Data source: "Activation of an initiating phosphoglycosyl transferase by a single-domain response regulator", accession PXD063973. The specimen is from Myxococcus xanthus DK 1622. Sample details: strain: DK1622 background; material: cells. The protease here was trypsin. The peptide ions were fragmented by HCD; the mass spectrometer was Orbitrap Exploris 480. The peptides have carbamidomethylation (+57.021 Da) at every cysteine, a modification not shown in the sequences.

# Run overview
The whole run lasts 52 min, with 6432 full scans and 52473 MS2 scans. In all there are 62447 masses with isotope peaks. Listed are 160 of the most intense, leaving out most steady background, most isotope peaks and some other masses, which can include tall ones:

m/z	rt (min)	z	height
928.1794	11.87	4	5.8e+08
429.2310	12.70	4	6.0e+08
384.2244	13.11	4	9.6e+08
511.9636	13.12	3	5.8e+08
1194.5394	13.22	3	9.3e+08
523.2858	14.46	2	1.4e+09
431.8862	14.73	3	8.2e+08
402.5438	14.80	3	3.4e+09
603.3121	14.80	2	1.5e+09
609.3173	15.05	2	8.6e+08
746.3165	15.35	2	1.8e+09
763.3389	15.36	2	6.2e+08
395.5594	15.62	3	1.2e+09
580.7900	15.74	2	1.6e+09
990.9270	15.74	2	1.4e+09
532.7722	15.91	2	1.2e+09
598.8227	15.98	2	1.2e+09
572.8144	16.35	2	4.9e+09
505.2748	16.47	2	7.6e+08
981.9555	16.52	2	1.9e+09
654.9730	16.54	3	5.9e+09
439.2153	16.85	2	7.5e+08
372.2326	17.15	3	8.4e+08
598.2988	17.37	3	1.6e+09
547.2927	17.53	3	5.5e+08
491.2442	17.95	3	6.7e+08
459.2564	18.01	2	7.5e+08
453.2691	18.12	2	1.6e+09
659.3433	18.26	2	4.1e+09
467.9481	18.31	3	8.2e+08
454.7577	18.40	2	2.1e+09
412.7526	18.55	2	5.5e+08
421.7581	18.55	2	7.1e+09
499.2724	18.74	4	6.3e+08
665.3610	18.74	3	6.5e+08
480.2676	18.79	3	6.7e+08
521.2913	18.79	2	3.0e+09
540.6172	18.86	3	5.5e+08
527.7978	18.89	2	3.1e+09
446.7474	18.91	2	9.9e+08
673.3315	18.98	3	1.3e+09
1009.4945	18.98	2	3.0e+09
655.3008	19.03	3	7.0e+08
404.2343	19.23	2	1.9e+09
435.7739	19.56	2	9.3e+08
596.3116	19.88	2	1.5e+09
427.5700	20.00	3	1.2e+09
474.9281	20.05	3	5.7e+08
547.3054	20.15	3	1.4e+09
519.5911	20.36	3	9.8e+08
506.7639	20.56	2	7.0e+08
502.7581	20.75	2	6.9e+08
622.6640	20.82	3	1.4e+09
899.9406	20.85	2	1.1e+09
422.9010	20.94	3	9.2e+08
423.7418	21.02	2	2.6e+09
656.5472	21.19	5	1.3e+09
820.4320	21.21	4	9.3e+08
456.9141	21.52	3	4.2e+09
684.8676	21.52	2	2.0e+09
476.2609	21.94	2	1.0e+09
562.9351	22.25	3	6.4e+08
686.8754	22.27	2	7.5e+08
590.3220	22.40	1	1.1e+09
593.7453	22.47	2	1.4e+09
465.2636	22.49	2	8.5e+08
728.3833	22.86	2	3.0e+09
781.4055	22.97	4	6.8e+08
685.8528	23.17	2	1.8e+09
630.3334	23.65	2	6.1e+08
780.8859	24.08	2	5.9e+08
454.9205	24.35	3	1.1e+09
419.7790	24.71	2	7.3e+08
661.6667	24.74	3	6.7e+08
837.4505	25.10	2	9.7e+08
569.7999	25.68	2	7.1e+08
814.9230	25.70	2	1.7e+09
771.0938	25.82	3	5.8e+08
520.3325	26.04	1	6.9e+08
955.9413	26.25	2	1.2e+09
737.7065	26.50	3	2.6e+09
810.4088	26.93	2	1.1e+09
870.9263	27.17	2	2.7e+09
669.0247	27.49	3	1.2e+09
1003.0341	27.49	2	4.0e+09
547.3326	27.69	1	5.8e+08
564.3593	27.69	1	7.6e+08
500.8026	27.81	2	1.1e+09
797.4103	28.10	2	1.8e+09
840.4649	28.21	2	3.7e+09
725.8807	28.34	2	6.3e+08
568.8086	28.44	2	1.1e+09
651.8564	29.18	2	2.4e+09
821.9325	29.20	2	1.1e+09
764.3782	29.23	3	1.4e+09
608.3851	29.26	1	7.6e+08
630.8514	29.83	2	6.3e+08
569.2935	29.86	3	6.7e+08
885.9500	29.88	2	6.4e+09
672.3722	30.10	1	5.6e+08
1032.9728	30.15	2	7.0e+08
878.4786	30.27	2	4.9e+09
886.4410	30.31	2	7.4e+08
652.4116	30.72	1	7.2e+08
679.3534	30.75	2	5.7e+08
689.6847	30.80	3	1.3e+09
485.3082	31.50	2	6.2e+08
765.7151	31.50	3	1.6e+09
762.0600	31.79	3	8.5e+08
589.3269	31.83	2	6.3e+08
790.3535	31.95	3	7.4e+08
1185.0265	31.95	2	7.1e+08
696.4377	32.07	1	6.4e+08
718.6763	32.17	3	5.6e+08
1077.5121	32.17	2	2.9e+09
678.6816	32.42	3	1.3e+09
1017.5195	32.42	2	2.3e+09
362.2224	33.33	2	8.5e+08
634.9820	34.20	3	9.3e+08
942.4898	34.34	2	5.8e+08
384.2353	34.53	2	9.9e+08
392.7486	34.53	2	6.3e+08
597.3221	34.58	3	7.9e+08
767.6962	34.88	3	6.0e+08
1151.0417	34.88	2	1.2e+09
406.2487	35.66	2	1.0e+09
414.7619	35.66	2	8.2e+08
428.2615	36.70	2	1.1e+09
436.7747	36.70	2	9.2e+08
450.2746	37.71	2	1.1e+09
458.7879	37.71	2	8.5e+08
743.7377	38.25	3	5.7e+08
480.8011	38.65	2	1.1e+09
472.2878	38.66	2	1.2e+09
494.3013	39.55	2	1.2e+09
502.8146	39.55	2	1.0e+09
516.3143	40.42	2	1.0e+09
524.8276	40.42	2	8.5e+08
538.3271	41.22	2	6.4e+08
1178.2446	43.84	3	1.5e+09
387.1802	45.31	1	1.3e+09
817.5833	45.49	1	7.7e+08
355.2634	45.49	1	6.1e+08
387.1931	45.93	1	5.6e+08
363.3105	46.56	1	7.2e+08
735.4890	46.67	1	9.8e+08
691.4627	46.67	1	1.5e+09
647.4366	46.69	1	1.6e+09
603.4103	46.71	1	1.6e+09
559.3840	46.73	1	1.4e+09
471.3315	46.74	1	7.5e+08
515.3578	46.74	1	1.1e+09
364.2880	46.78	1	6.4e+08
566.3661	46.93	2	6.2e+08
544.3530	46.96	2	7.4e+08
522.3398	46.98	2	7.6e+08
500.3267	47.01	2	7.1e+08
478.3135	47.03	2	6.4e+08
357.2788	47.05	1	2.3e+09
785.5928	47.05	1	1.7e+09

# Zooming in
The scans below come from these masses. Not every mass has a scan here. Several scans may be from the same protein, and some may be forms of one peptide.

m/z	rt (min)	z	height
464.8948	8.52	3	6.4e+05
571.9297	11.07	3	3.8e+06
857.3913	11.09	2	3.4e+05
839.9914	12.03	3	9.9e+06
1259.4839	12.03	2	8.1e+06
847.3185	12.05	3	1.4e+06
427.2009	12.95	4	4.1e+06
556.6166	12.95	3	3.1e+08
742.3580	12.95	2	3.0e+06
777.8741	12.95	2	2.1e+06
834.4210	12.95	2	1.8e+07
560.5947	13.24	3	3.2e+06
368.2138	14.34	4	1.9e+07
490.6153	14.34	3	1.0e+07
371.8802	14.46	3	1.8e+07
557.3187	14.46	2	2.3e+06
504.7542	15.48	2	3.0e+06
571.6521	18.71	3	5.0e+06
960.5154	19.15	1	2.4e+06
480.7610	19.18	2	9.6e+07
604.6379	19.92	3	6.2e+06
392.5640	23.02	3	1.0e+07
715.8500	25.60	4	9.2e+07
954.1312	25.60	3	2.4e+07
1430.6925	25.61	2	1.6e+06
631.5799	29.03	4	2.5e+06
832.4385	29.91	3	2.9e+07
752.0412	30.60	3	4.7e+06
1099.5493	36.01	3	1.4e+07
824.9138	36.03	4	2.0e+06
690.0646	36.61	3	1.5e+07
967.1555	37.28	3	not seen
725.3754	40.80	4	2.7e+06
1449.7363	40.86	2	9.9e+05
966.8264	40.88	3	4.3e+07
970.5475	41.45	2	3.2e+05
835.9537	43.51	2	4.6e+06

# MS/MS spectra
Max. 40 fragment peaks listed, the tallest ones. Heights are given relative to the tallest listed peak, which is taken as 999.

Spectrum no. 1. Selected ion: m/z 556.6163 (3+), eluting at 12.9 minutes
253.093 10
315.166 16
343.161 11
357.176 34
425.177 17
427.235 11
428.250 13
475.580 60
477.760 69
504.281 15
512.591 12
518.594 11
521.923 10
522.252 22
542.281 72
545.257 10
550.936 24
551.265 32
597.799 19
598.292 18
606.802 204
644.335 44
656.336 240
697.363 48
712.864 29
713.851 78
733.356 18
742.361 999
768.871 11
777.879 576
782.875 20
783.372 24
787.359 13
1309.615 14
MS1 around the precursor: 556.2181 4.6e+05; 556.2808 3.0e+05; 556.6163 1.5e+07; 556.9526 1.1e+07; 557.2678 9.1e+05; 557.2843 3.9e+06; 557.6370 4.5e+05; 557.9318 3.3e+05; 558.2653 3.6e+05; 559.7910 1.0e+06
Explained peaks:
343.161	internal-AGDV
357.176	b4
427.235	y8++
477.760	y9++
542.281	y10++
550.936	parent-NH3+++
551.265	parent-NH3+++ M+1
597.799	y11-H2O++
598.292	y11-NH3++
606.802	y11++
656.336	y12++
697.363	y7
713.851	y13++
733.356	y14-H2O++
742.361	y14++
768.871	y15-H2O++
777.879	y15++
Putative peptide: LAGDVEETRPGAPAER
Probability: 99%

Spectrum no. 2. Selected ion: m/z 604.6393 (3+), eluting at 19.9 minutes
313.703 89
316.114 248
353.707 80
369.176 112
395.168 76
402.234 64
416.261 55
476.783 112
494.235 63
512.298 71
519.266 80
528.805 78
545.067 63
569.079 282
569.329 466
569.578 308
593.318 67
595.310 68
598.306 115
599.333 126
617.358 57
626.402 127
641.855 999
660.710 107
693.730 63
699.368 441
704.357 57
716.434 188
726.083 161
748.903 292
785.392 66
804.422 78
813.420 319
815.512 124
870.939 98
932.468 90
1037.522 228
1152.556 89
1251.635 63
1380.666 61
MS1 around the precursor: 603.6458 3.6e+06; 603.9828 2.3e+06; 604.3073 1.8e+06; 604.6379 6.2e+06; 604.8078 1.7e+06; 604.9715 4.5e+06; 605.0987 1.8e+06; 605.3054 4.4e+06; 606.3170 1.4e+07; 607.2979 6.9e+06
Explained peaks:
316.114	b3
528.805	y9++
641.855	y11++
699.368	y12++
748.903	y13++
804.422	y14-H2O++
813.420	y14++
870.939	y15++
Putative peptide: ADEVDPETRPVLEDVK
Probability: 90%

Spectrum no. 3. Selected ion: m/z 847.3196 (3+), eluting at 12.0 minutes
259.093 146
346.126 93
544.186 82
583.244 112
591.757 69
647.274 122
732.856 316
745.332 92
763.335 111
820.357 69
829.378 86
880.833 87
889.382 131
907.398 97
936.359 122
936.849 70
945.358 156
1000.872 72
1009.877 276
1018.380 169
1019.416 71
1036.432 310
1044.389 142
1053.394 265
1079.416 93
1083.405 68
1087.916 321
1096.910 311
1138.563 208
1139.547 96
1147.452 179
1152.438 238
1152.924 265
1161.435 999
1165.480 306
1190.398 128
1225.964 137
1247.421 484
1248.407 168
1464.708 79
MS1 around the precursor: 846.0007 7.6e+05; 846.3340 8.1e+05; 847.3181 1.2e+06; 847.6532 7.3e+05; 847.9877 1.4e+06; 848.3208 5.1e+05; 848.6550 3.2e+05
Explained peaks:
259.093	internal-EE
346.126	internal-SEE
583.244	b11++
647.274	b12++
745.332	b7-H2O
763.335	b7
820.357	b8
880.833	b17++
889.382	b9-H2O
907.398	b9
936.359	b18-H2O++
936.849	b18-NH3++
945.358	b18++
1000.872	b19-H2O++
1009.877	b19++
1019.416	b10-NH3
1036.432	b10
1044.389	b20-H2O++
1053.394	b20++
1087.916	b21-H2O++
1096.910	b21++
1152.438	b22-H2O++
1152.924	b22-NH3++
1161.435	b22++
1165.480	b11
1190.398	y11
1225.964	b23++
1247.421	y12
Putative peptide: EGGFRSEGSEEQGGDSEEESSEEA with a sodium ion in place of a proton (+21.982 Da); the site is not settled
Probability: 90%

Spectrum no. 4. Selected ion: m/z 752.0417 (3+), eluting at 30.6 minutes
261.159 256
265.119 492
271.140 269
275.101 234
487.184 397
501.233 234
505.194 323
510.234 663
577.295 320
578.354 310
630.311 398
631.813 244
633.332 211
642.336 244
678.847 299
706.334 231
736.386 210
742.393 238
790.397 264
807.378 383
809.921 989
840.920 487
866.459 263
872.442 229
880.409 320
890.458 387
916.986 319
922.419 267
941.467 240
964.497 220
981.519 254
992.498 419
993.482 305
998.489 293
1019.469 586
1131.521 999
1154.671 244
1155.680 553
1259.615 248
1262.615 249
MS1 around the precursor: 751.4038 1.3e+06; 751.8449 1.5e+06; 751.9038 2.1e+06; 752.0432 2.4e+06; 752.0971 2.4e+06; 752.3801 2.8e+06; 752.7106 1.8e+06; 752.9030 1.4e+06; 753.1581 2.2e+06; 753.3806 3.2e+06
Explained peaks:
265.119	a2
275.101	b2-H2O
505.194	b4-H2O
630.311	y11++
736.386	y13++
809.921	y14++
866.459	y15++
916.986	y16++
1131.521	y10
1259.615	y11
Putative peptide: EYETIFLVKPDLTDDNVDK
Probability: 90%

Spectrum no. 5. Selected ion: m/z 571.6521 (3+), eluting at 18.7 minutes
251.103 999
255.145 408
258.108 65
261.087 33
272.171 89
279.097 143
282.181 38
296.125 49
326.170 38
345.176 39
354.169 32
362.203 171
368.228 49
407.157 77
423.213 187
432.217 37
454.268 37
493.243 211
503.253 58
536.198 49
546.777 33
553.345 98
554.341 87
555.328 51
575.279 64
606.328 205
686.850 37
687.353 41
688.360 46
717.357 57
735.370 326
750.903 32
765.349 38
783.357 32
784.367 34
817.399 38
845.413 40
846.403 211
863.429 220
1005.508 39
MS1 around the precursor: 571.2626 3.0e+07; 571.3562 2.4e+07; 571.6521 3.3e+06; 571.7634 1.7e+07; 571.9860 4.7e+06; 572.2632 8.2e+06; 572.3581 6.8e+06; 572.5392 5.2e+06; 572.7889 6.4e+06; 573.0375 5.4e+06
Explained peaks:
553.345	b5
686.850	y12++
687.353	y12++ M+1
750.903	y13++
Putative peptide: LVKPDLTDDNVDKLK
Probability: 60%

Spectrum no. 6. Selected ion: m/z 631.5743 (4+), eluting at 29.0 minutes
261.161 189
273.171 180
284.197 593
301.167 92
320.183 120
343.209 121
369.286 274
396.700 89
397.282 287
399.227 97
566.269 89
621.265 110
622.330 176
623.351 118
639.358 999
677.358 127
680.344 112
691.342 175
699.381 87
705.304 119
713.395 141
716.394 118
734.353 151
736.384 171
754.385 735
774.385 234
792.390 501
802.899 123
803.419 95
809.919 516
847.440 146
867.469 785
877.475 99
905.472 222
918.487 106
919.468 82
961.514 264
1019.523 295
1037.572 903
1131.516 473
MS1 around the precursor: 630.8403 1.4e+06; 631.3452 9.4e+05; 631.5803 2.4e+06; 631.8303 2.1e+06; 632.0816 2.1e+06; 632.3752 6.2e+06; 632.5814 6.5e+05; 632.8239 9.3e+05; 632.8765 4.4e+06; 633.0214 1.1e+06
Relative to scan 4, the neutral mass is about 269.16 Da heavier. Recurring here: that scan's y10, y13++ and y14++.
Explained peaks:
396.700	b6++
691.342	b5
705.304	y6
736.384	y13++
774.385	b6-H2O
792.390	b6
809.919	y14++
877.475	a7
905.472	b7
1131.516	y10
Putative peptide: LREYETIFLVKPDLTDDNVDK
Probability: 90%
Probably co-isolated: LLGLIDPQAPAR (2+, m/z 632.38): b3 284.197, y3 343.209, b4 397.282, y6 639.358, y7 754.385, y8 867.469, y10 1037.572

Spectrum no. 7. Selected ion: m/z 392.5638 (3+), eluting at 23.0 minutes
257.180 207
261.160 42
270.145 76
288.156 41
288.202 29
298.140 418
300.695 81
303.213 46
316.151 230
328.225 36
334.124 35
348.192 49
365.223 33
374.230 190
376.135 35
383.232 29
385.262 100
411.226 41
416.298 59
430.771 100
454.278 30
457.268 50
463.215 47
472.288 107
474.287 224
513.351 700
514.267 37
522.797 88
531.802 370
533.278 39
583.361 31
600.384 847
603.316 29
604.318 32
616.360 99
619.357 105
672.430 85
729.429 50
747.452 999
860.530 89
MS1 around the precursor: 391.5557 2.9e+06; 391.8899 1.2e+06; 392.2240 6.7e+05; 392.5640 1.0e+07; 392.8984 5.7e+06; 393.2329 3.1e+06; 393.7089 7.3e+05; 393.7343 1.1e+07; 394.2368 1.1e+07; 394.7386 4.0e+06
Explained peaks:
257.180	y4++
261.160	internal-LF
288.156	a3
298.140	b3-H2O
300.695	y5++
303.213	y2
316.151	b3
348.192	internal-SLF
365.223	y6-H2O++
374.230	y6++
411.226	b4-H2O
416.298	y3
430.771	y7++
454.278	internal-SPIR
474.287	y8++
513.351	y4
522.797	y9-H2O++
531.802	y9++
583.361	y5-NH3
600.384	y5
747.452	y6
860.530	y7
Putative peptide: IDSLFSPIRK
Probability: 99%

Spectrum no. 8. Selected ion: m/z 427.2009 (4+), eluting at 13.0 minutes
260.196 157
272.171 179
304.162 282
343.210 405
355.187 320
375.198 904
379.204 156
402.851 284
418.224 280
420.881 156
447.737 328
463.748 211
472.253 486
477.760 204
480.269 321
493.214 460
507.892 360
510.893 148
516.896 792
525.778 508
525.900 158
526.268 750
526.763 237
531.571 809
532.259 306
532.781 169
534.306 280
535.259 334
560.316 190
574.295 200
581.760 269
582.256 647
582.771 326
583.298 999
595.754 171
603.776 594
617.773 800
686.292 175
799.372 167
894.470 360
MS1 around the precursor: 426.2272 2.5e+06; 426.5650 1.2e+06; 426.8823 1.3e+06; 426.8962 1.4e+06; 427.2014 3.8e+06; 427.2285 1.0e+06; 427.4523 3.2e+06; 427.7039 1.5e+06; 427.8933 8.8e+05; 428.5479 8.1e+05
Explained peaks:
304.162	y2
375.198	y3
472.253	y4
477.760	y9++
507.892	y14+++
526.268	y5-NH3
531.571	y15+++
582.256	b11++
617.773	b12++
Putative peptide: LAGDVEETRPGAPAER, carrying a calcium ion in place of two protons (+37.947 Da) at an undetermined site
Probability: 40%

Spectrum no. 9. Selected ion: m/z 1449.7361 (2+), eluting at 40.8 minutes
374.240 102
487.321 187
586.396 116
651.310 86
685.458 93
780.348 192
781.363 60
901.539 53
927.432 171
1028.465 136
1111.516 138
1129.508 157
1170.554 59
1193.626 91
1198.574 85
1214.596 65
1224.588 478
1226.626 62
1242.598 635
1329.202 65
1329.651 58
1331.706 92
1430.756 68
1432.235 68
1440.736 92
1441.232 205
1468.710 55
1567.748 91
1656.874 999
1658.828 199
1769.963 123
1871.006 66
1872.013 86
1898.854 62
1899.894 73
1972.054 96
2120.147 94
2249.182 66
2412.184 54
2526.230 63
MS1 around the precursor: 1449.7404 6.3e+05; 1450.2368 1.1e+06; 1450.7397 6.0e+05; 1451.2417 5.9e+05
Explained peaks:
374.240	y3
487.321	y4
586.396	y5
651.310	b6
685.458	y6
780.348	b7
901.539	y8
927.432	b8
1028.465	b9
1111.516	b10-H2O
1129.508	b10
1224.588	b11-H2O
1242.598	b11
1331.706	y12
1430.756	y13
1440.736	parent-H2O++
1441.232	parent-NH3++
1468.710	b13
1567.748	b14
1656.874	y15
1769.963	y16
1871.006	y17
1872.013	y17 M+1
1898.854	b17
1972.054	y18
2412.184	b22
Putative peptide: IEGVDHEFTTIPEVSEDVTDVVLNLK
Probability: 99%

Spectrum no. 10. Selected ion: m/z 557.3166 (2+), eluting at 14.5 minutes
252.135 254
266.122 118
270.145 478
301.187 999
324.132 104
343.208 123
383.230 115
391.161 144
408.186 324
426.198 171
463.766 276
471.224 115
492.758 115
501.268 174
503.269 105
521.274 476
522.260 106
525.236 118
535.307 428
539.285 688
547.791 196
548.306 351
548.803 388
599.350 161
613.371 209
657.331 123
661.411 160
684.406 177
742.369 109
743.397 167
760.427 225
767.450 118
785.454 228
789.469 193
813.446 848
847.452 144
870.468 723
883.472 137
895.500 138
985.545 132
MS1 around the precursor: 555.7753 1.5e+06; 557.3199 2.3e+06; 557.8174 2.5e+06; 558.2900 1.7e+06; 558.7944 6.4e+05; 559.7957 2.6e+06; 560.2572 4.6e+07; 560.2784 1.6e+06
Explained peaks:
301.187	y3
501.268	y5
548.306	parent-H2O++
548.803	parent-NH3++
613.371	b5
684.406	b6
743.397	y7
785.454	a7
813.446	b7
870.468	b8
Putative peptide: TLRIEAEGPK
Probability: 99%

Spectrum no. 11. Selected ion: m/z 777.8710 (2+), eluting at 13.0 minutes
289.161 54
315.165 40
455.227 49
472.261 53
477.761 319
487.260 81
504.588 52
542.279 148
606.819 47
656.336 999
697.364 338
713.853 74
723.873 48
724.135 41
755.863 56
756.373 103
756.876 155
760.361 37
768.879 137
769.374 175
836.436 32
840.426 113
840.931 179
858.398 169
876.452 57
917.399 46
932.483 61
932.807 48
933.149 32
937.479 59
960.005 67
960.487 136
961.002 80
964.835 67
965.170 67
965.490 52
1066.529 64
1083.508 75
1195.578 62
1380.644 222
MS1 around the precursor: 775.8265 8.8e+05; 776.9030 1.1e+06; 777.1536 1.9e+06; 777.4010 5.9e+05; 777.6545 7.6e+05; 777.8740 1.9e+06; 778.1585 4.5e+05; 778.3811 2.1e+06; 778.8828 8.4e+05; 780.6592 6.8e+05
Compared with scan 1, the neutral mass is about 113.10 Da lighter. The two peak together, so the shorter may have broken off the longer in the ion source. Recurring here: that scan's y7, y9++, y10++, y12++ and y13++.
Explained peaks:
455.227	y4-NH3
477.761	y9++
542.279	y10++
656.336	y12++
697.364	y7
713.853	y13++
768.879	parent-H2O++
769.374	parent-NH3++
836.436	y8-NH3
858.398	b8
937.479	y9-NH3
1066.529	y10-NH3
1083.508	b11
1195.578	y11-NH3
1380.644	b14
Putative peptide: AGDVEETRPGAPAER
Probability: 90%

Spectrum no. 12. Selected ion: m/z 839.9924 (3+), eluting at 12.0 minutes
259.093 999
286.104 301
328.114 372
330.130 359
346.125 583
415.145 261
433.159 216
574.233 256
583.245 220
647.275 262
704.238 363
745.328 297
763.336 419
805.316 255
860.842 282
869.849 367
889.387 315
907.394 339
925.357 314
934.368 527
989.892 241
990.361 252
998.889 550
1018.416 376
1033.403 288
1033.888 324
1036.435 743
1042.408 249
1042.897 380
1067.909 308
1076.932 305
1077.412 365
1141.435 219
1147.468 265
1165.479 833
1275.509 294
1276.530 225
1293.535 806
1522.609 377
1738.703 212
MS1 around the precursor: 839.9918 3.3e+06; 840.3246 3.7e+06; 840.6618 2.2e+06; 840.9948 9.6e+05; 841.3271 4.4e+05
Compared with scan 3, this peptide measures about 21.98 Da lighter. Recurring here: scan 3's b7, b9, b10, b11, b11++ and b12++. Moved by the same mass, divided by the ion's charge: scan 3's b17++ to 869.849, b18++ to 934.368, b19++ to 998.889, b20++ to 1042.408.
Explained peaks:
259.093	internal-EE
328.114	internal-SEE-H2O
330.130	y3-H2O
346.125	internal-SEE
433.159	internal-EESS
574.233	b11-H2O++
583.245	b11++
647.275	b12++
745.328	b7-H2O
763.336	b7
805.316	b16++
860.842	b17-H2O++
869.849	b17++
889.387	b9-H2O
907.394	b9
925.357	b18-H2O++
934.368	b18++
989.892	b19-H2O++
998.889	b19++
1018.416	b10-H2O
1033.403	b20-H2O++
1033.888	b20-NH3++
1036.435	b10
1042.408	b20++
1076.932	b21-H2O++
1077.412	b21-NH3++
1141.435	b22-H2O++
1147.468	b11-H2O
1165.479	b11
1276.530	b12-NH3
1293.535	b12
1522.609	b15
1738.703	b17
Putative peptide: EGGFRSEGSEEQGGDSEEESSEEA
Probability: 90%

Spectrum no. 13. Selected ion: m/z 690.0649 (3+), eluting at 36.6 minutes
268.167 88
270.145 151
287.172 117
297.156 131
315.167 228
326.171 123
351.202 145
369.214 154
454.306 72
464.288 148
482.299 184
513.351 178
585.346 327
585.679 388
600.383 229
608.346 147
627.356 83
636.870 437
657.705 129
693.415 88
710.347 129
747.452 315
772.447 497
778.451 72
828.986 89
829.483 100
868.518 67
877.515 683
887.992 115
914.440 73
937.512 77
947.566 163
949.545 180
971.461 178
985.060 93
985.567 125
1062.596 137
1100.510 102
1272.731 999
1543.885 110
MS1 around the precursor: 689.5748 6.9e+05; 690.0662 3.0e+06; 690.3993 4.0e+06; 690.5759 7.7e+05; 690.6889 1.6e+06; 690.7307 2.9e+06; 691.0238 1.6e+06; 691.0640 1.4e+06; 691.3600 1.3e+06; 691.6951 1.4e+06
Compared with scan 7, the neutral mass is about 892.50 Da heavier. Recurring here: scan 7's y4, y5 and y6.
Explained peaks:
268.167	internal-PIG
287.172	a4
297.156	b4-H2O
315.167	b4
326.171	internal-PID
369.214	internal-PIGT
482.299	internal-PIGTI
513.351	y4
600.383	y5
636.870	y11++
693.415	y12++
747.452	y6
772.447	y14++
778.451	b9-H2O
828.986	y15++
829.483	y15++ M+1
868.518	y16-H2O++
877.515	y16++
947.566	y8
949.545	y18++
985.060	y19++
985.567	y19++ M+1
1062.596	y9
1272.731	y11
1543.885	y14
Putative peptide: VAGSPIGTIPIDSLFSPIRK
Probability: 99%

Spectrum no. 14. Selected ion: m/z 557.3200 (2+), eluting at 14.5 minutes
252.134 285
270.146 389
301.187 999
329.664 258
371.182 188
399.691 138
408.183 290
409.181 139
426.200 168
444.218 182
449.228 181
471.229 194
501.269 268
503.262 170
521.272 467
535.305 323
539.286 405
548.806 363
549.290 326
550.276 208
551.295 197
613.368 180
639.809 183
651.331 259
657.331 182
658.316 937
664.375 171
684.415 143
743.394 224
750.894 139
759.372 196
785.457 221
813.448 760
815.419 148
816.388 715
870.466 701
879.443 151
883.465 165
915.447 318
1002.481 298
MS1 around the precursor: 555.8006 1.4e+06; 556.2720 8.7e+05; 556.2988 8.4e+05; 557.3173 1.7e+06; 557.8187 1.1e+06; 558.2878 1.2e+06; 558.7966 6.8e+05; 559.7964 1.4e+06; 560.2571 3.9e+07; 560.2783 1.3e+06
Same precursor as scan 10 and at about the same time. Shared peaks include scan 10's b5, b7, b8, y3, y5 and y7.
Explained peaks:
301.187	y3
501.269	y5
548.806	parent-NH3++
613.368	b5
743.394	y7
785.457	a7
813.448	b7
870.466	b8
Putative peptide: TLRIEAEGPK
Probability: 90%

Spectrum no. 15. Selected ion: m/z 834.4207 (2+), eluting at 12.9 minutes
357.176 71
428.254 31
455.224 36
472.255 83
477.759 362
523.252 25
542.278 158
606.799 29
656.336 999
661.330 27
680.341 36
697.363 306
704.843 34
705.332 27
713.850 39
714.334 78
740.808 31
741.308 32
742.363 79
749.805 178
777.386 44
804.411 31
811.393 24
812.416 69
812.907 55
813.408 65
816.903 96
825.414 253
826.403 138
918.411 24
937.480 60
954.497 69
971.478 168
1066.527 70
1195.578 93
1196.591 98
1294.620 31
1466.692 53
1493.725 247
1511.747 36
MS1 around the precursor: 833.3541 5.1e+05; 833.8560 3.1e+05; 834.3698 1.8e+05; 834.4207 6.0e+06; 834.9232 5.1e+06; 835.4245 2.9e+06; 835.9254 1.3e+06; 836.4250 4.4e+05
The same neutral mass as scan 1, in a different charge state and at about the same time. Recurring here: that scan's b4, y7, y9++, y10++, y11++, y12++, y13++ and y14++.
Explained peaks:
357.176	b4
455.224	y4-NH3
472.255	y4
477.759	y9++
523.252	internal-PGAPAE
542.278	y10++
606.799	y11++
656.336	y12++
680.341	y7-NH3
697.363	y7
704.843	y13-H2O++
705.332	y13-NH3++
713.850	y13++
714.334	b7
742.363	y14++
825.414	parent-H2O++
937.480	y9-NH3
971.478	b9
1066.527	y10-NH3
1195.578	y11-NH3
1196.591	b12
1466.692	y14-NH3
1493.725	b15
Putative peptide: LAGDVEETRPGAPAER
Probability: 99%

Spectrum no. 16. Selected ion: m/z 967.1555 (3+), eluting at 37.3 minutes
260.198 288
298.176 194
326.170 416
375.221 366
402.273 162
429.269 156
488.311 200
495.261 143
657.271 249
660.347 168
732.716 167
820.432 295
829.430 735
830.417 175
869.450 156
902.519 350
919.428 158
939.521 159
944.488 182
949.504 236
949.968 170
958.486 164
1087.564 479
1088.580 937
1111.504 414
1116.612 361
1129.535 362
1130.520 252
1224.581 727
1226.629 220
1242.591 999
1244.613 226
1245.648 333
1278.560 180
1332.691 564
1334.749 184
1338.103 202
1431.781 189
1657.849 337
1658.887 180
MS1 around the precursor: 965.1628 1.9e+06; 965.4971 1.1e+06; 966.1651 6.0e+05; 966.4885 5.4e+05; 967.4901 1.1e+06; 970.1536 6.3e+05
Compared with scan 9, this peptide measures about 0.99 Da heavier. Shared peaks include scan 9's b11. Moved by the same mass: that scan's y3 to 375.221, y4 to 488.311, y8 to 902.519, y12 to 1332.691, y15 to 1657.849.
Explained peaks:
260.198	y2
326.170	internal-PEV
375.221	y3
488.311	y4
657.271	internal-PEVSED
820.432	y15-H2O++
829.430	y15++
902.519	y8
1111.504	b10-H2O
1116.612	y10
1129.535	b10
1224.581	b11-H2O
1242.591	b11
1245.648	y11
1332.691	y12
1431.781	y13
1657.849	y15
Putative peptide: IEGVDHEFTTIPEVSEDVTDVVLN(+0.98)LK
Probability: 90%

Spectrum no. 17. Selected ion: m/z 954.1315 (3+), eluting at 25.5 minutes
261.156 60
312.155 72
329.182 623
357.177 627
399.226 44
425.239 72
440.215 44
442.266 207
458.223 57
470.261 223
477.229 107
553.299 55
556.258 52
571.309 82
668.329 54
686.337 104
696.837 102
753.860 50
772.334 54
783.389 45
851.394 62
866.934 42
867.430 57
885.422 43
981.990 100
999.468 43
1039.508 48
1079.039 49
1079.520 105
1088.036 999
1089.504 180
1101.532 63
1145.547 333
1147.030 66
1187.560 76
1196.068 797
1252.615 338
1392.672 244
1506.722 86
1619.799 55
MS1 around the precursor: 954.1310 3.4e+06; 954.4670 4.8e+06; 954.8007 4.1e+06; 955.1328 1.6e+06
Explained peaks:
261.156	y3
329.182	a4
357.177	b4
399.226	internal-GDII
442.266	a5
470.261	b5
477.229	y5
553.299	b6-H2O
571.309	b6
668.329	b7-H2O
686.337	b7
696.837	y13++
753.860	y14++
783.389	b8
851.394	y8
981.990	y18++
999.468	b10
1039.508	y19++
1079.520	y20-NH3++
1088.036	y20++
1101.532	y10
1145.547	y21++
1187.560	y22-NH3++
1196.068	y22++
1252.615	y23++
1392.672	y13
1506.722	y14
1619.799	y15
Putative peptide: AGDIITDPDTEILNPGHHICTISEGGK
Probability: 99%

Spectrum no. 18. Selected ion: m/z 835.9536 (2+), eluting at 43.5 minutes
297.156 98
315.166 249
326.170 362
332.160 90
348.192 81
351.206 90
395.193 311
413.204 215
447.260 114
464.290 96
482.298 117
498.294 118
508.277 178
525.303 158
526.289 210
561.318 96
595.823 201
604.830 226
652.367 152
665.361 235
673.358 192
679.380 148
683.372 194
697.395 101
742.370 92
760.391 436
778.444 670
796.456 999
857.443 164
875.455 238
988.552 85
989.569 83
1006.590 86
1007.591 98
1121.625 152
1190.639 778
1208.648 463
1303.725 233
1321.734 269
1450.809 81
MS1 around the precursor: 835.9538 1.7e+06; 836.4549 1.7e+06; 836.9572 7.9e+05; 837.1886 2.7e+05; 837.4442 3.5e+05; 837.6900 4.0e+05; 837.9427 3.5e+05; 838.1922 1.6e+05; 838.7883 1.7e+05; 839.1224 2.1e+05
Explained peaks:
297.156	b4-H2O
315.166	b4
326.170	internal-PID
332.160	y3-H2O
348.192	internal-SLF
413.204	internal-PIDS
482.298	internal-PIGTI
525.303	b6
526.289	internal-PIDSL
665.361	b8-H2O
673.358	internal-PIDSLF
683.372	b8
760.391	y7-H2O
778.444	b9-H2O
796.456	b9
857.443	y8-H2O
875.455	y8
1006.590	b11
1007.591	b11 M+1
1121.625	b12
1190.639	b13-H2O
1208.648	b13
1303.725	b14-H2O
1321.734	b14
1450.809	b15-H2O
Putative peptide: VAGSPIGTIPIDSLFSP
Probability: 99%

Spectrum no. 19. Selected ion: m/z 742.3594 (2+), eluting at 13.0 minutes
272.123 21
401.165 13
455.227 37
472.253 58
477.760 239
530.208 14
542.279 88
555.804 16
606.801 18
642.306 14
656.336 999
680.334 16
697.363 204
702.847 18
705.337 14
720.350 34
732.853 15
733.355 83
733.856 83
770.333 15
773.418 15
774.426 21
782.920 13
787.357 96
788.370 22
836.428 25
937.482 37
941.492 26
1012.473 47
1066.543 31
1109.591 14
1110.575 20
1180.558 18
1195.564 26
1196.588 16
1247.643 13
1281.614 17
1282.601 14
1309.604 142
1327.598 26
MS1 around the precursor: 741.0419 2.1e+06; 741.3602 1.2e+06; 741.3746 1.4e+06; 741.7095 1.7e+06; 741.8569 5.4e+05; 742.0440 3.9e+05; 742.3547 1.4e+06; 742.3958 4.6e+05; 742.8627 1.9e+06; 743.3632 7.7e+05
Compared with scan 11, the neutral mass is about 71.02 Da lighter. The two peak together, so the shorter may have broken off the longer in the ion source. Recurring here: that scan's y7, y9++, y10++ and y12++. Moved by the same mass: that scan's b8 to 787.357 (b7 here), b11 to 1012.473 (b10 here), b14 to 1309.604 (b13 here).
Explained peaks:
272.123	b3
401.165	b4
455.227	y4-NH3
472.253	y4
477.760	y9++
530.208	b5
542.279	y10++
606.801	y11++
656.336	y12++
680.334	y7-NH3
697.363	y7
705.337	y13-NH3++
733.355	parent-H2O++
733.856	parent-NH3++
770.333	b7-NH3
787.357	b7
836.428	y8-NH3
937.482	y9-NH3
1012.473	b10
1180.558	b12
1195.564	y11-NH3
1281.614	a13
1309.604	b13
Putative peptide: GDVEETRPGAPAER
Probability: 99%

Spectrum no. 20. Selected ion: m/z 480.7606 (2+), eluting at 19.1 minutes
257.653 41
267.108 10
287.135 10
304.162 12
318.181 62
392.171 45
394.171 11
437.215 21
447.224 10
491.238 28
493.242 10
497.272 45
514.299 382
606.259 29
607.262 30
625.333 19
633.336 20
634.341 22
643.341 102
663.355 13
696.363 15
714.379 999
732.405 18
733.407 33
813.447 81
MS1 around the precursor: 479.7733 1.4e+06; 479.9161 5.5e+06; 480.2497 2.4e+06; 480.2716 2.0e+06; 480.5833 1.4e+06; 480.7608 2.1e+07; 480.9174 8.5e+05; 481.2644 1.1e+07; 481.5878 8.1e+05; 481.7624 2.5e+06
Explained peaks:
257.653	y4++
287.135	y2-NH3
304.162	y2
318.181	b3
447.224	b4
497.272	y4-NH3
514.299	y4
625.333	y5-H2O
643.341	y5
696.363	y6-H2O
714.379	y6
813.447	y7
Putative peptide: FVAEPLER
Probability: 99%
Probably co-isolated: GLEHPVVVDVGCR (3+, m/z 479.58): y3 392.171, b4 437.215, y4 491.238, b6 633.336, b7 732.405

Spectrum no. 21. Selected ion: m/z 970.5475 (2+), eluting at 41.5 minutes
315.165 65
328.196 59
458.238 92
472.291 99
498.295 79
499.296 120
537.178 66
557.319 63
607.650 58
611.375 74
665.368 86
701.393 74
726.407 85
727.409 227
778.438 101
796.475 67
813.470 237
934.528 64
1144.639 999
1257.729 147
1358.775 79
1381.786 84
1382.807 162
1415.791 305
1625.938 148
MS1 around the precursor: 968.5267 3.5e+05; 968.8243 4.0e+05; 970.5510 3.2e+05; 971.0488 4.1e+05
Compared with scan 13, the neutral mass is about 128.09 Da lighter. The peaks in common include that scan's b4. Moved by the same mass, divided by the ion's charge: that scan's y5 to 472.291 (y4 here), y11 to 1144.639 (y10 here), y14 to 1415.791 (y13 here), y16++ to 813.470 (y15++ here).
Explained peaks:
315.165	b4
472.291	y4
665.368	b8-H2O
778.438	b9-H2O
813.470	y15++
1144.639	y10
1257.729	y11
1358.775	y12
1415.791	y13
1625.938	y15
Putative peptide: VAGSPIGTIPIDSLFSPIR
Probability: 90%

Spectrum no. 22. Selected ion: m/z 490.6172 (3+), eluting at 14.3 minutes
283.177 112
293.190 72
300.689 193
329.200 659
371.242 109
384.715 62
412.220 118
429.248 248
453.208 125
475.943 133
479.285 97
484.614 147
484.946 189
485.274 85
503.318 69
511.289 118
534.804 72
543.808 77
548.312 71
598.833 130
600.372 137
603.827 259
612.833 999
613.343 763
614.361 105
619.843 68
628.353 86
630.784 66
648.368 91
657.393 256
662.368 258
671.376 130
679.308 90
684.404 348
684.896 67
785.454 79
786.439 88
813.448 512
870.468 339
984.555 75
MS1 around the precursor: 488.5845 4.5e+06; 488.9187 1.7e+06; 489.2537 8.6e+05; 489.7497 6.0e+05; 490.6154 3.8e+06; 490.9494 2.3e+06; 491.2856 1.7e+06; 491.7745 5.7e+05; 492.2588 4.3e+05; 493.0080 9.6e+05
Compared with scan 14, the neutral mass is about 356.20 Da heavier. The peaks in common include scan 14's b7 and b8. Shifted by that mass: scan 14's y3 to 657.393 (y6 here).
Explained peaks:
283.177	internal-GPK
300.689	y5++
329.200	y6++
371.242	b3
384.715	y7-H2O++
412.220	internal-EGPK
484.614	parent-H2O+++
484.946	parent-H2O+++ M+1
503.318	y4
548.312	b10++
600.372	y5
603.827	b11-H2O++
612.833	b11++
619.843	y11-NH3++
628.353	y11++
657.393	y6
662.368	b12++
684.404	b6
684.896	y12++
785.454	a7
786.439	y7
813.448	b7
870.468	b8
Putative peptide: TLRIEAEGPKEVK
Probability: 99%

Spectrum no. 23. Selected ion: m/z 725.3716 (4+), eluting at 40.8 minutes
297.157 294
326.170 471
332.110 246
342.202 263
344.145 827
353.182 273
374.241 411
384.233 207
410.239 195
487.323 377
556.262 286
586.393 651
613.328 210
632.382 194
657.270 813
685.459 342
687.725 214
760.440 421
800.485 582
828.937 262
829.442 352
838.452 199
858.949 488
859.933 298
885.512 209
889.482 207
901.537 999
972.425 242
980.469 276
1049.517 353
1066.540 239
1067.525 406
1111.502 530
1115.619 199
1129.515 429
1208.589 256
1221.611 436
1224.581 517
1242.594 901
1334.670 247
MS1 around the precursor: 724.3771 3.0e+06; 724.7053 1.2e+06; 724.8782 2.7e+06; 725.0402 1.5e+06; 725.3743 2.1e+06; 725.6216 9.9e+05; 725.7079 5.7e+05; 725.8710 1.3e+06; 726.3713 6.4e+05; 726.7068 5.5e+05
Same neutral mass as scan 9, in a different charge state and at about the same time. The peaks in common include scan 9's b10, b11, y3, y4, y5, y6 and y8.
Explained peaks:
326.170	internal-PEV
332.110	internal-SED
374.241	y3
487.323	y4
556.262	b10-H2O++
586.393	y5
657.270	internal-PEVSED
685.459	y6
800.485	y7
828.937	y15++
829.442	y15++ M+1
901.537	y8
1111.502	b10-H2O
1115.619	y10
1129.515	b10
1224.581	b11-H2O
1242.594	b11
Putative peptide: IEGVDHEFTTIPEVSEDVTDVVLNLK
Probability: 90%
Probably co-isolated: DLDIPQALVSACEGAGLALMK (3+, m/z 724.71): b3 344.145, y6 632.382, y8 760.440, y9 889.482, y10 1049.517

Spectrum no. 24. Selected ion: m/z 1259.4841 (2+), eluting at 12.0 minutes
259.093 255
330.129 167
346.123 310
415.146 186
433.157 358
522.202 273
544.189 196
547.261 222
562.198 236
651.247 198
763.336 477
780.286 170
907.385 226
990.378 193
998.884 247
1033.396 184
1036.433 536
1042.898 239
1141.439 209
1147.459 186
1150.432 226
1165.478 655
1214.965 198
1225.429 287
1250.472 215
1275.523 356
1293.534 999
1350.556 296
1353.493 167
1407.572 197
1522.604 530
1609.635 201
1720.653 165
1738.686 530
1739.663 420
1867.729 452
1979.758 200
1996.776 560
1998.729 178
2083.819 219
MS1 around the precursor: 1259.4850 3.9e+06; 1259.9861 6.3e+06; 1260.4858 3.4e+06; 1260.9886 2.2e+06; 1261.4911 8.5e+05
Same neutral mass as scan 12, in a different charge state and at about the same time. The peaks in common include scan 12's b7, b9, b10, b11, b12, b15, b17 and b19++.
Explained peaks:
259.093	internal-EE
330.129	y3-H2O
346.123	internal-SEE
433.157	internal-EESS
522.202	y5
547.261	b5
651.247	y6
763.336	b7
780.286	y7
907.385	b9
990.378	b19-NH3++
998.884	b19++
1033.396	b20-H2O++
1036.433	b10
1141.439	b22-H2O++
1147.459	b11-H2O
1150.432	b22++
1165.478	b11
1214.965	b23++
1225.429	y12
1250.472	parent-H2O++
1275.523	b12-H2O
1293.534	b12
1350.556	b13
1353.493	y13
1407.572	b14
1522.604	b15
1609.635	b16
1720.653	b17-H2O
1738.686	b17
1867.729	b18
1979.758	b19-NH3
1996.776	b19
2083.819	b20
Putative peptide: EGGFRSEGSEEQGGDSEEESSEEA
Probability: 99%

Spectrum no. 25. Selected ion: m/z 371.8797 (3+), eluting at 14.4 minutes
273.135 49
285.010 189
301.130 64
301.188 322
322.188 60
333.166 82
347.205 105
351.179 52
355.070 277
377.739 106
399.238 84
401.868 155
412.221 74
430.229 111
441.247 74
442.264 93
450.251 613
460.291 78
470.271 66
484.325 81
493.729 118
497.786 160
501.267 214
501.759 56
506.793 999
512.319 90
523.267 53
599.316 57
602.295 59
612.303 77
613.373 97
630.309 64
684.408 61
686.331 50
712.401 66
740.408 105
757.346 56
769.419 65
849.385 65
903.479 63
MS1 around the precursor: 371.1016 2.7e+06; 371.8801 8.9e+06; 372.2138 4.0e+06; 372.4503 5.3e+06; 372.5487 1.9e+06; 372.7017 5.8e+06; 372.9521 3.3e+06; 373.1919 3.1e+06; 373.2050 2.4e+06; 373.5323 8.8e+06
Same neutral mass as scan 10, in a different charge state and at about the same time. Recurring here: that scan's b5, b6, y3 and y5.
Explained peaks:
301.188	y3
399.238	internal-RIE
412.221	y4-H2O
430.229	y4
441.247	y8-H2O++
450.251	y8++
470.271	internal-RIEA
484.325	b4
497.786	y9-H2O++
501.267	y5
506.793	y9++
512.319	internal-LRIE
612.303	y6-H2O
613.373	b5
630.309	y6
684.408	b6
Putative peptide: TLRIEAEGPK
Probability: 99%

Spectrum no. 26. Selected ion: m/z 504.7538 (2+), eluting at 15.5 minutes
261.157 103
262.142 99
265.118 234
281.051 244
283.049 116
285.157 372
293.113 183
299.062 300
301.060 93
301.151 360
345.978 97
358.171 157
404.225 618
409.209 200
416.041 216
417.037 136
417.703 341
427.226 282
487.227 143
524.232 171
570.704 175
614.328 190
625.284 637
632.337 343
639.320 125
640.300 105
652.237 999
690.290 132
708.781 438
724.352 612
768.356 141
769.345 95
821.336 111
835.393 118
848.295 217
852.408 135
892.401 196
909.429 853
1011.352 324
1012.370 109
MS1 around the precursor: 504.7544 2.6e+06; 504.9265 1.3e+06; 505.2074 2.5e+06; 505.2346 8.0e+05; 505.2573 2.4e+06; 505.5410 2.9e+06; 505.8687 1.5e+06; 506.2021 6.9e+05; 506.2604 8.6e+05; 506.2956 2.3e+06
Explained peaks:
262.142	y2
285.157	b3
409.209	y3
417.703	y7-H2O++
524.232	y4
625.284	y5
724.352	y6
835.393	y7-NH3
852.408	y7
892.401	y8-NH3
909.429	y8
Putative peptide: VGQVTDFDK
Probability: 99%

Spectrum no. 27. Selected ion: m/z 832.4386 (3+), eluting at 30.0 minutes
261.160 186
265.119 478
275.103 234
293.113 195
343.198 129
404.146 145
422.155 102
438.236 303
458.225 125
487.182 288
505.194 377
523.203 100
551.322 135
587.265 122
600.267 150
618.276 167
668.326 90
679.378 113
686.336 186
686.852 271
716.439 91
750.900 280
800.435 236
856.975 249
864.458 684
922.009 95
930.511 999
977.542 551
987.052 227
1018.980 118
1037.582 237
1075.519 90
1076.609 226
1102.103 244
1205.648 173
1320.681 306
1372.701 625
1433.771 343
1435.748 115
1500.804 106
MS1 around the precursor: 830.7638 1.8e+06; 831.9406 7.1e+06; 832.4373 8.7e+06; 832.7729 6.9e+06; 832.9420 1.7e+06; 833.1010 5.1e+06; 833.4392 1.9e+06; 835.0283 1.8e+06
Relative to scan 4, this peptide measures about 241.19 Da heavier. Shifted by that mass, divided by the ion's charge: that scan's y10 to 1372.701 (y12 here), y11 to 1500.804 (y13 here), y11++ to 750.900 (y13++ here), y13++ to 856.975 (y15++ here), y14++ to 930.511 (y16++ here).
Explained peaks:
261.160	internal-IF
265.119	a2
275.103	b2-H2O
293.113	b2
343.198	internal-VDK
404.146	b3-H2O
422.155	b3
505.194	b4-H2O
523.203	b4
618.276	b5-H2O
686.852	y12++
716.439	y6
750.900	y13++
800.435	y14++
856.975	y15++
930.511	y16++
987.052	y17++
1037.582	y18++
1102.103	y19++
1372.701	y12
1500.804	y13
Putative peptide: EYETIFLVKPDLTDDNVDKLK
Probability: 90%

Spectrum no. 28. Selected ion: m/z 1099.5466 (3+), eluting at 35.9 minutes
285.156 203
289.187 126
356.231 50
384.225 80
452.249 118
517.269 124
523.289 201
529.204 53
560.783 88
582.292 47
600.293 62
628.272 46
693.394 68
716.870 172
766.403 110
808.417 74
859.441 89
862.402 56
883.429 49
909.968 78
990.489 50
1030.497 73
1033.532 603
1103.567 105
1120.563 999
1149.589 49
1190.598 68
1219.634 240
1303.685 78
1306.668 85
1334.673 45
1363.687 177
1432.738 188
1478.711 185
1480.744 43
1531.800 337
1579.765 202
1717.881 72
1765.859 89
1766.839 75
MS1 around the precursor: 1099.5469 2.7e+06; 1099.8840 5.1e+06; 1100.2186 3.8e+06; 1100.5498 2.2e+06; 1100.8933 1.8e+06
Explained peaks:
285.156	b3
289.187	y3
356.231	a4
384.225	b4
452.249	y4
517.269	y10++
523.289	y5
560.783	y11++
582.292	b6-H2O
600.293	b6
693.394	y7
716.870	b13++
766.403	b14++
808.417	y8
859.441	b15++
862.402	b8
883.429	y17++
909.968	b16++
990.489	b9
1030.497	b19-H2O++
1033.532	y10
1103.567	b10
1120.563	y11
1190.598	b11
1219.634	y12
1303.685	b12
1306.668	y13
1363.687	y14
1432.738	b13
1478.711	y15
1531.800	b14
1579.765	y16
1717.881	b15
1765.859	y17
Putative peptide: VGQVTDFDKLSLEVWTDGSVSPQDAVAYAAK
Probability: 99%

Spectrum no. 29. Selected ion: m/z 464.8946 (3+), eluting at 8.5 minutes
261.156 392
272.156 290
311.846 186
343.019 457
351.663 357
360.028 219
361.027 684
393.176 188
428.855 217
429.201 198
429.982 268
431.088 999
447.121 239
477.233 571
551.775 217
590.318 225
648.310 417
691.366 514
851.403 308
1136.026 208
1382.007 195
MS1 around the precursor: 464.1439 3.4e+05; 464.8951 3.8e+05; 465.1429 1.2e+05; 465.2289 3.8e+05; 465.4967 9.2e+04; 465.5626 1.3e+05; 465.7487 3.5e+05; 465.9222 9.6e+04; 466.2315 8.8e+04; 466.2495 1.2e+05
Relative to scan 17, the neutral mass is about 1467.71 Da lighter. The peaks in common include that scan's y3, y5 and y8.
Explained peaks:
261.156	y3
351.663	b6++
429.201	b4
477.233	y5
590.318	y6
648.310	y12++
691.366	y7
851.403	y8
Putative peptide: PGHHICTISEGGK
Probability: 99%

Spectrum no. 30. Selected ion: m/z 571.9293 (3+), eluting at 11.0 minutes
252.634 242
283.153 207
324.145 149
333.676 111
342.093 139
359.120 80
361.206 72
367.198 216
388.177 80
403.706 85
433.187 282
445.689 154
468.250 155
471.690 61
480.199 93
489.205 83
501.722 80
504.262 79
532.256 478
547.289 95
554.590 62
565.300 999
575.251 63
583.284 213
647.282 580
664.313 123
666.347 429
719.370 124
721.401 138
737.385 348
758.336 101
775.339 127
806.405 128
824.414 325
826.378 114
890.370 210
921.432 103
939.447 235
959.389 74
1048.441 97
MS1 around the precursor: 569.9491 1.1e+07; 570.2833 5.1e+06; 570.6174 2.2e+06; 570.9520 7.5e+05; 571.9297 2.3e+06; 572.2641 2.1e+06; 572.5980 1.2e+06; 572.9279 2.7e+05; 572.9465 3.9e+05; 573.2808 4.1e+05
Explained peaks:
283.153	y5++
324.145	b5++
333.676	y6++
359.120	internal-DQD
367.198	y3
388.177	b6++
403.706	y8-H2O++
433.187	b3
445.689	b7++
468.250	y4
480.199	b8-H2O++
489.205	b8++
504.262	a4
532.256	b4
547.289	y5-H2O
565.300	y5
575.251	b10++
583.284	b5-CH4SO
647.282	b5
666.347	y6
719.370	y7-H2O
737.385	y7
775.339	b6
806.405	y8-H2O
824.414	y8
890.370	b7
921.432	y9-H2O
939.447	y9
959.389	b8-H2O
1048.441	b9
Putative peptide: RM(+15.99)EVDQDSATPTYGK
Probability: 99%

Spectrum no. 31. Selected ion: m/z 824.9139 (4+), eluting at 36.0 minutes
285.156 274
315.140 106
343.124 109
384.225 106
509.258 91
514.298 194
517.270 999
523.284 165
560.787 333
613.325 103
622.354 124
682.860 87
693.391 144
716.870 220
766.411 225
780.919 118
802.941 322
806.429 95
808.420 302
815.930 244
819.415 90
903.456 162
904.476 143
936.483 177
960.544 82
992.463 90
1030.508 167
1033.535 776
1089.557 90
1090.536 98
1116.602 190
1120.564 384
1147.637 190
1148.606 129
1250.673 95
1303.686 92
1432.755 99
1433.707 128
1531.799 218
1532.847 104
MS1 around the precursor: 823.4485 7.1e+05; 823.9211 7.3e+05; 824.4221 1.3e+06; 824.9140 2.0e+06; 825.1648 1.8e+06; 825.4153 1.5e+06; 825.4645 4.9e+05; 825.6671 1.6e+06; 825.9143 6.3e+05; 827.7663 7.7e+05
Same neutral mass as scan 28, in a different charge state and at about the same time. The peaks in common include that scan's b14++, y5, y7, y8, y10, y10++, y11 and y11++.
Explained peaks:
285.156	b3
384.225	b4
517.270	y10++
523.284	y5
560.787	y11++
622.354	y6
693.391	y7
716.870	b13++
766.411	b14++
808.420	y8
936.483	y9
1030.508	b19-H2O++
1033.535	y10
1120.564	y11
1303.686	b12
1531.799	b14
Putative peptide: VGQVTDFDKLSLEVWTDGSVSPQDAVAYAAK
Probability: 90%

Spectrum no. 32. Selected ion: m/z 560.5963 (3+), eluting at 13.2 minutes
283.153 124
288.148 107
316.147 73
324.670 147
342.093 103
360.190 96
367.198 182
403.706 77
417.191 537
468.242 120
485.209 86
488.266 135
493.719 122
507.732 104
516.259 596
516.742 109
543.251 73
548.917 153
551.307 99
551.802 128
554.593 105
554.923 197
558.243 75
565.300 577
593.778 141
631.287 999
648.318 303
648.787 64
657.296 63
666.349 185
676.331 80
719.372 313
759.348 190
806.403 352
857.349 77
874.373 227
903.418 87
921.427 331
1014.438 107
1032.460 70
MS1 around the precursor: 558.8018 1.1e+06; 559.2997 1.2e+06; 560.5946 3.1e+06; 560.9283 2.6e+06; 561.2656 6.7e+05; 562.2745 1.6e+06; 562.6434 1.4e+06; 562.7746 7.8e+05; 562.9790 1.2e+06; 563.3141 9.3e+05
Explained peaks:
283.153	y5++
288.148	b2
316.147	b5++
324.670	y6-H2O++
360.190	y7-H2O++
367.198	y3
403.706	y8++
417.191	b3
468.242	y4
488.266	a4
516.259	b4
554.593	parent-H2O+++
554.923	parent-NH3+++
558.243	b10++
565.300	y5
631.287	b5
648.787	b12-NH3++
657.296	b12++
666.349	y6
719.372	y7-H2O
759.348	b6
806.403	y8
857.349	b7-NH3
874.373	b7
903.418	y9-H2O
921.427	y9
1014.438	b9
1032.460	y10-NH3
Putative peptide: RMEVDQDS(-18.01)ATPTYGK
Probability: 45%
Could also be: RMEVDQDSAT(-18.01)PTYGK (confidence 30%)
Too few site-determining ions to place the modification firmly.

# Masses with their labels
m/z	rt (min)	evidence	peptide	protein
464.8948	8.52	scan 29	PGHHICTISEGGK	rpoA
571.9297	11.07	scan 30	RM(+15.99)EVDQDSATPTYGK	rpoA
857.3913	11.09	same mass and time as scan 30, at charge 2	RM(+15.99)EVDQDSATPTYGK	rpoA
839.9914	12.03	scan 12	EGGFRSEGSEEQGGDSEEESSEEA	rpsF
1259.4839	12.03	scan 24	EGGFRSEGSEEQGGDSEEESSEEA	rpsF
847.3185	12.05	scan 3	EGGFRSEGSEEQGGDSEEESSEEA + a sodium ion in place of a proton (+21.982 Da) (site open)	rpsF
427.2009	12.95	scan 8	LAGDVEETRPGAPAER with a calcium ion in place of two protons (+37.947 Da); the site is not settled (only a guess)	rpsF, if the peptide is right
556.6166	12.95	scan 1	LAGDVEETRPGAPAER	rpsF
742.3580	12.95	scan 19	GDVEETRPGAPAER	rpsF
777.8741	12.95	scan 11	AGDVEETRPGAPAER	rpsF
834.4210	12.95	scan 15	LAGDVEETRPGAPAER	rpsF
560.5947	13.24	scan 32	RMEVDQDS(-18.01)ATPTYGK (only a guess)	rpoA, if the peptide is right
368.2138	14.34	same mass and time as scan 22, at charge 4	TLRIEAEGPKEVK	rpoA
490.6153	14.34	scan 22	TLRIEAEGPKEVK	rpoA
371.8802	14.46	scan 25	TLRIEAEGPK	rpoA
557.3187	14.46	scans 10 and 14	TLRIEAEGPK	rpoA
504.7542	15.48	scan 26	VGQVTDFDK	rpoA
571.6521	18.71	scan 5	LVKPDLTDDNVDKLK (uncertain)	rpsF, if the peptide is right
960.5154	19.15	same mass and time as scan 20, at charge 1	FVAEPLER	rpoA
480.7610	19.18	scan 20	FVAEPLER	rpoA
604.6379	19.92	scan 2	ADEVDPETRPVLEDVK	rpsF
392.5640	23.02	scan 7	IDSLFSPIRK	rpoA
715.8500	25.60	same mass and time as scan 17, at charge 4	AGDIITDPDTEILNPGHHICTISEGGK	rpoA
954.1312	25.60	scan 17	AGDIITDPDTEILNPGHHICTISEGGK	rpoA
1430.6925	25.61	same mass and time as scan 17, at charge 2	AGDIITDPDTEILNPGHHICTISEGGK	rpoA
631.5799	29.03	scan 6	LREYETIFLVKPDLTDDNVDK	rpsF
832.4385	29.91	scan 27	EYETIFLVKPDLTDDNVDKLK	rpsF
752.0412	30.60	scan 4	EYETIFLVKPDLTDDNVDK	rpsF
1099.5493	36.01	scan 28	VGQVTDFDKLSLEVWTDGSVSPQDAVAYAAK	rpoA
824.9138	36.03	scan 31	VGQVTDFDKLSLEVWTDGSVSPQDAVAYAAK	rpoA
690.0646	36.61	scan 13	VAGSPIGTIPIDSLFSPIRK	rpoA
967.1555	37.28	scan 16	IEGVDHEFTTIPEVSEDVTDVVLN(+0.98)LK	rpoA
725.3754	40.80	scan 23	IEGVDHEFTTIPEVSEDVTDVVLNLK	rpoA
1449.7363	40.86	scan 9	IEGVDHEFTTIPEVSEDVTDVVLNLK	rpoA
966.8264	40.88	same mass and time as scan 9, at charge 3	IEGVDHEFTTIPEVSEDVTDVVLNLK	rpoA
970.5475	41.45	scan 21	VAGSPIGTIPIDSLFSPIR	rpoA
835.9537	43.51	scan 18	VAGSPIGTIPIDSLFSP	rpoA

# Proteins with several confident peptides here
- Scans 1, 2, 3, 4, 6, 11, 12, 15, 19, 24 and 27: 8 peptides of Small ribosomal subunit protein bS6 (rpsF, Q1D291). These scans cover residues 10-32 and 103-158 of its 158 residues. Scans 5 and 8 may belong here too.
- Scans 7, 9, 10, 13, 14, 16, 17, 18, 20, 21, 22, 23, 25, 26, 28, 29, 30 and 31: 13 peptides of DNA-directed RNA polymerase subunit alpha (rpoA, Q1D748). These scans cover residues 18-40, 68-93, 106-145, 166-185 and 195-225 of its 340 residues. Scan 32 may belong here too.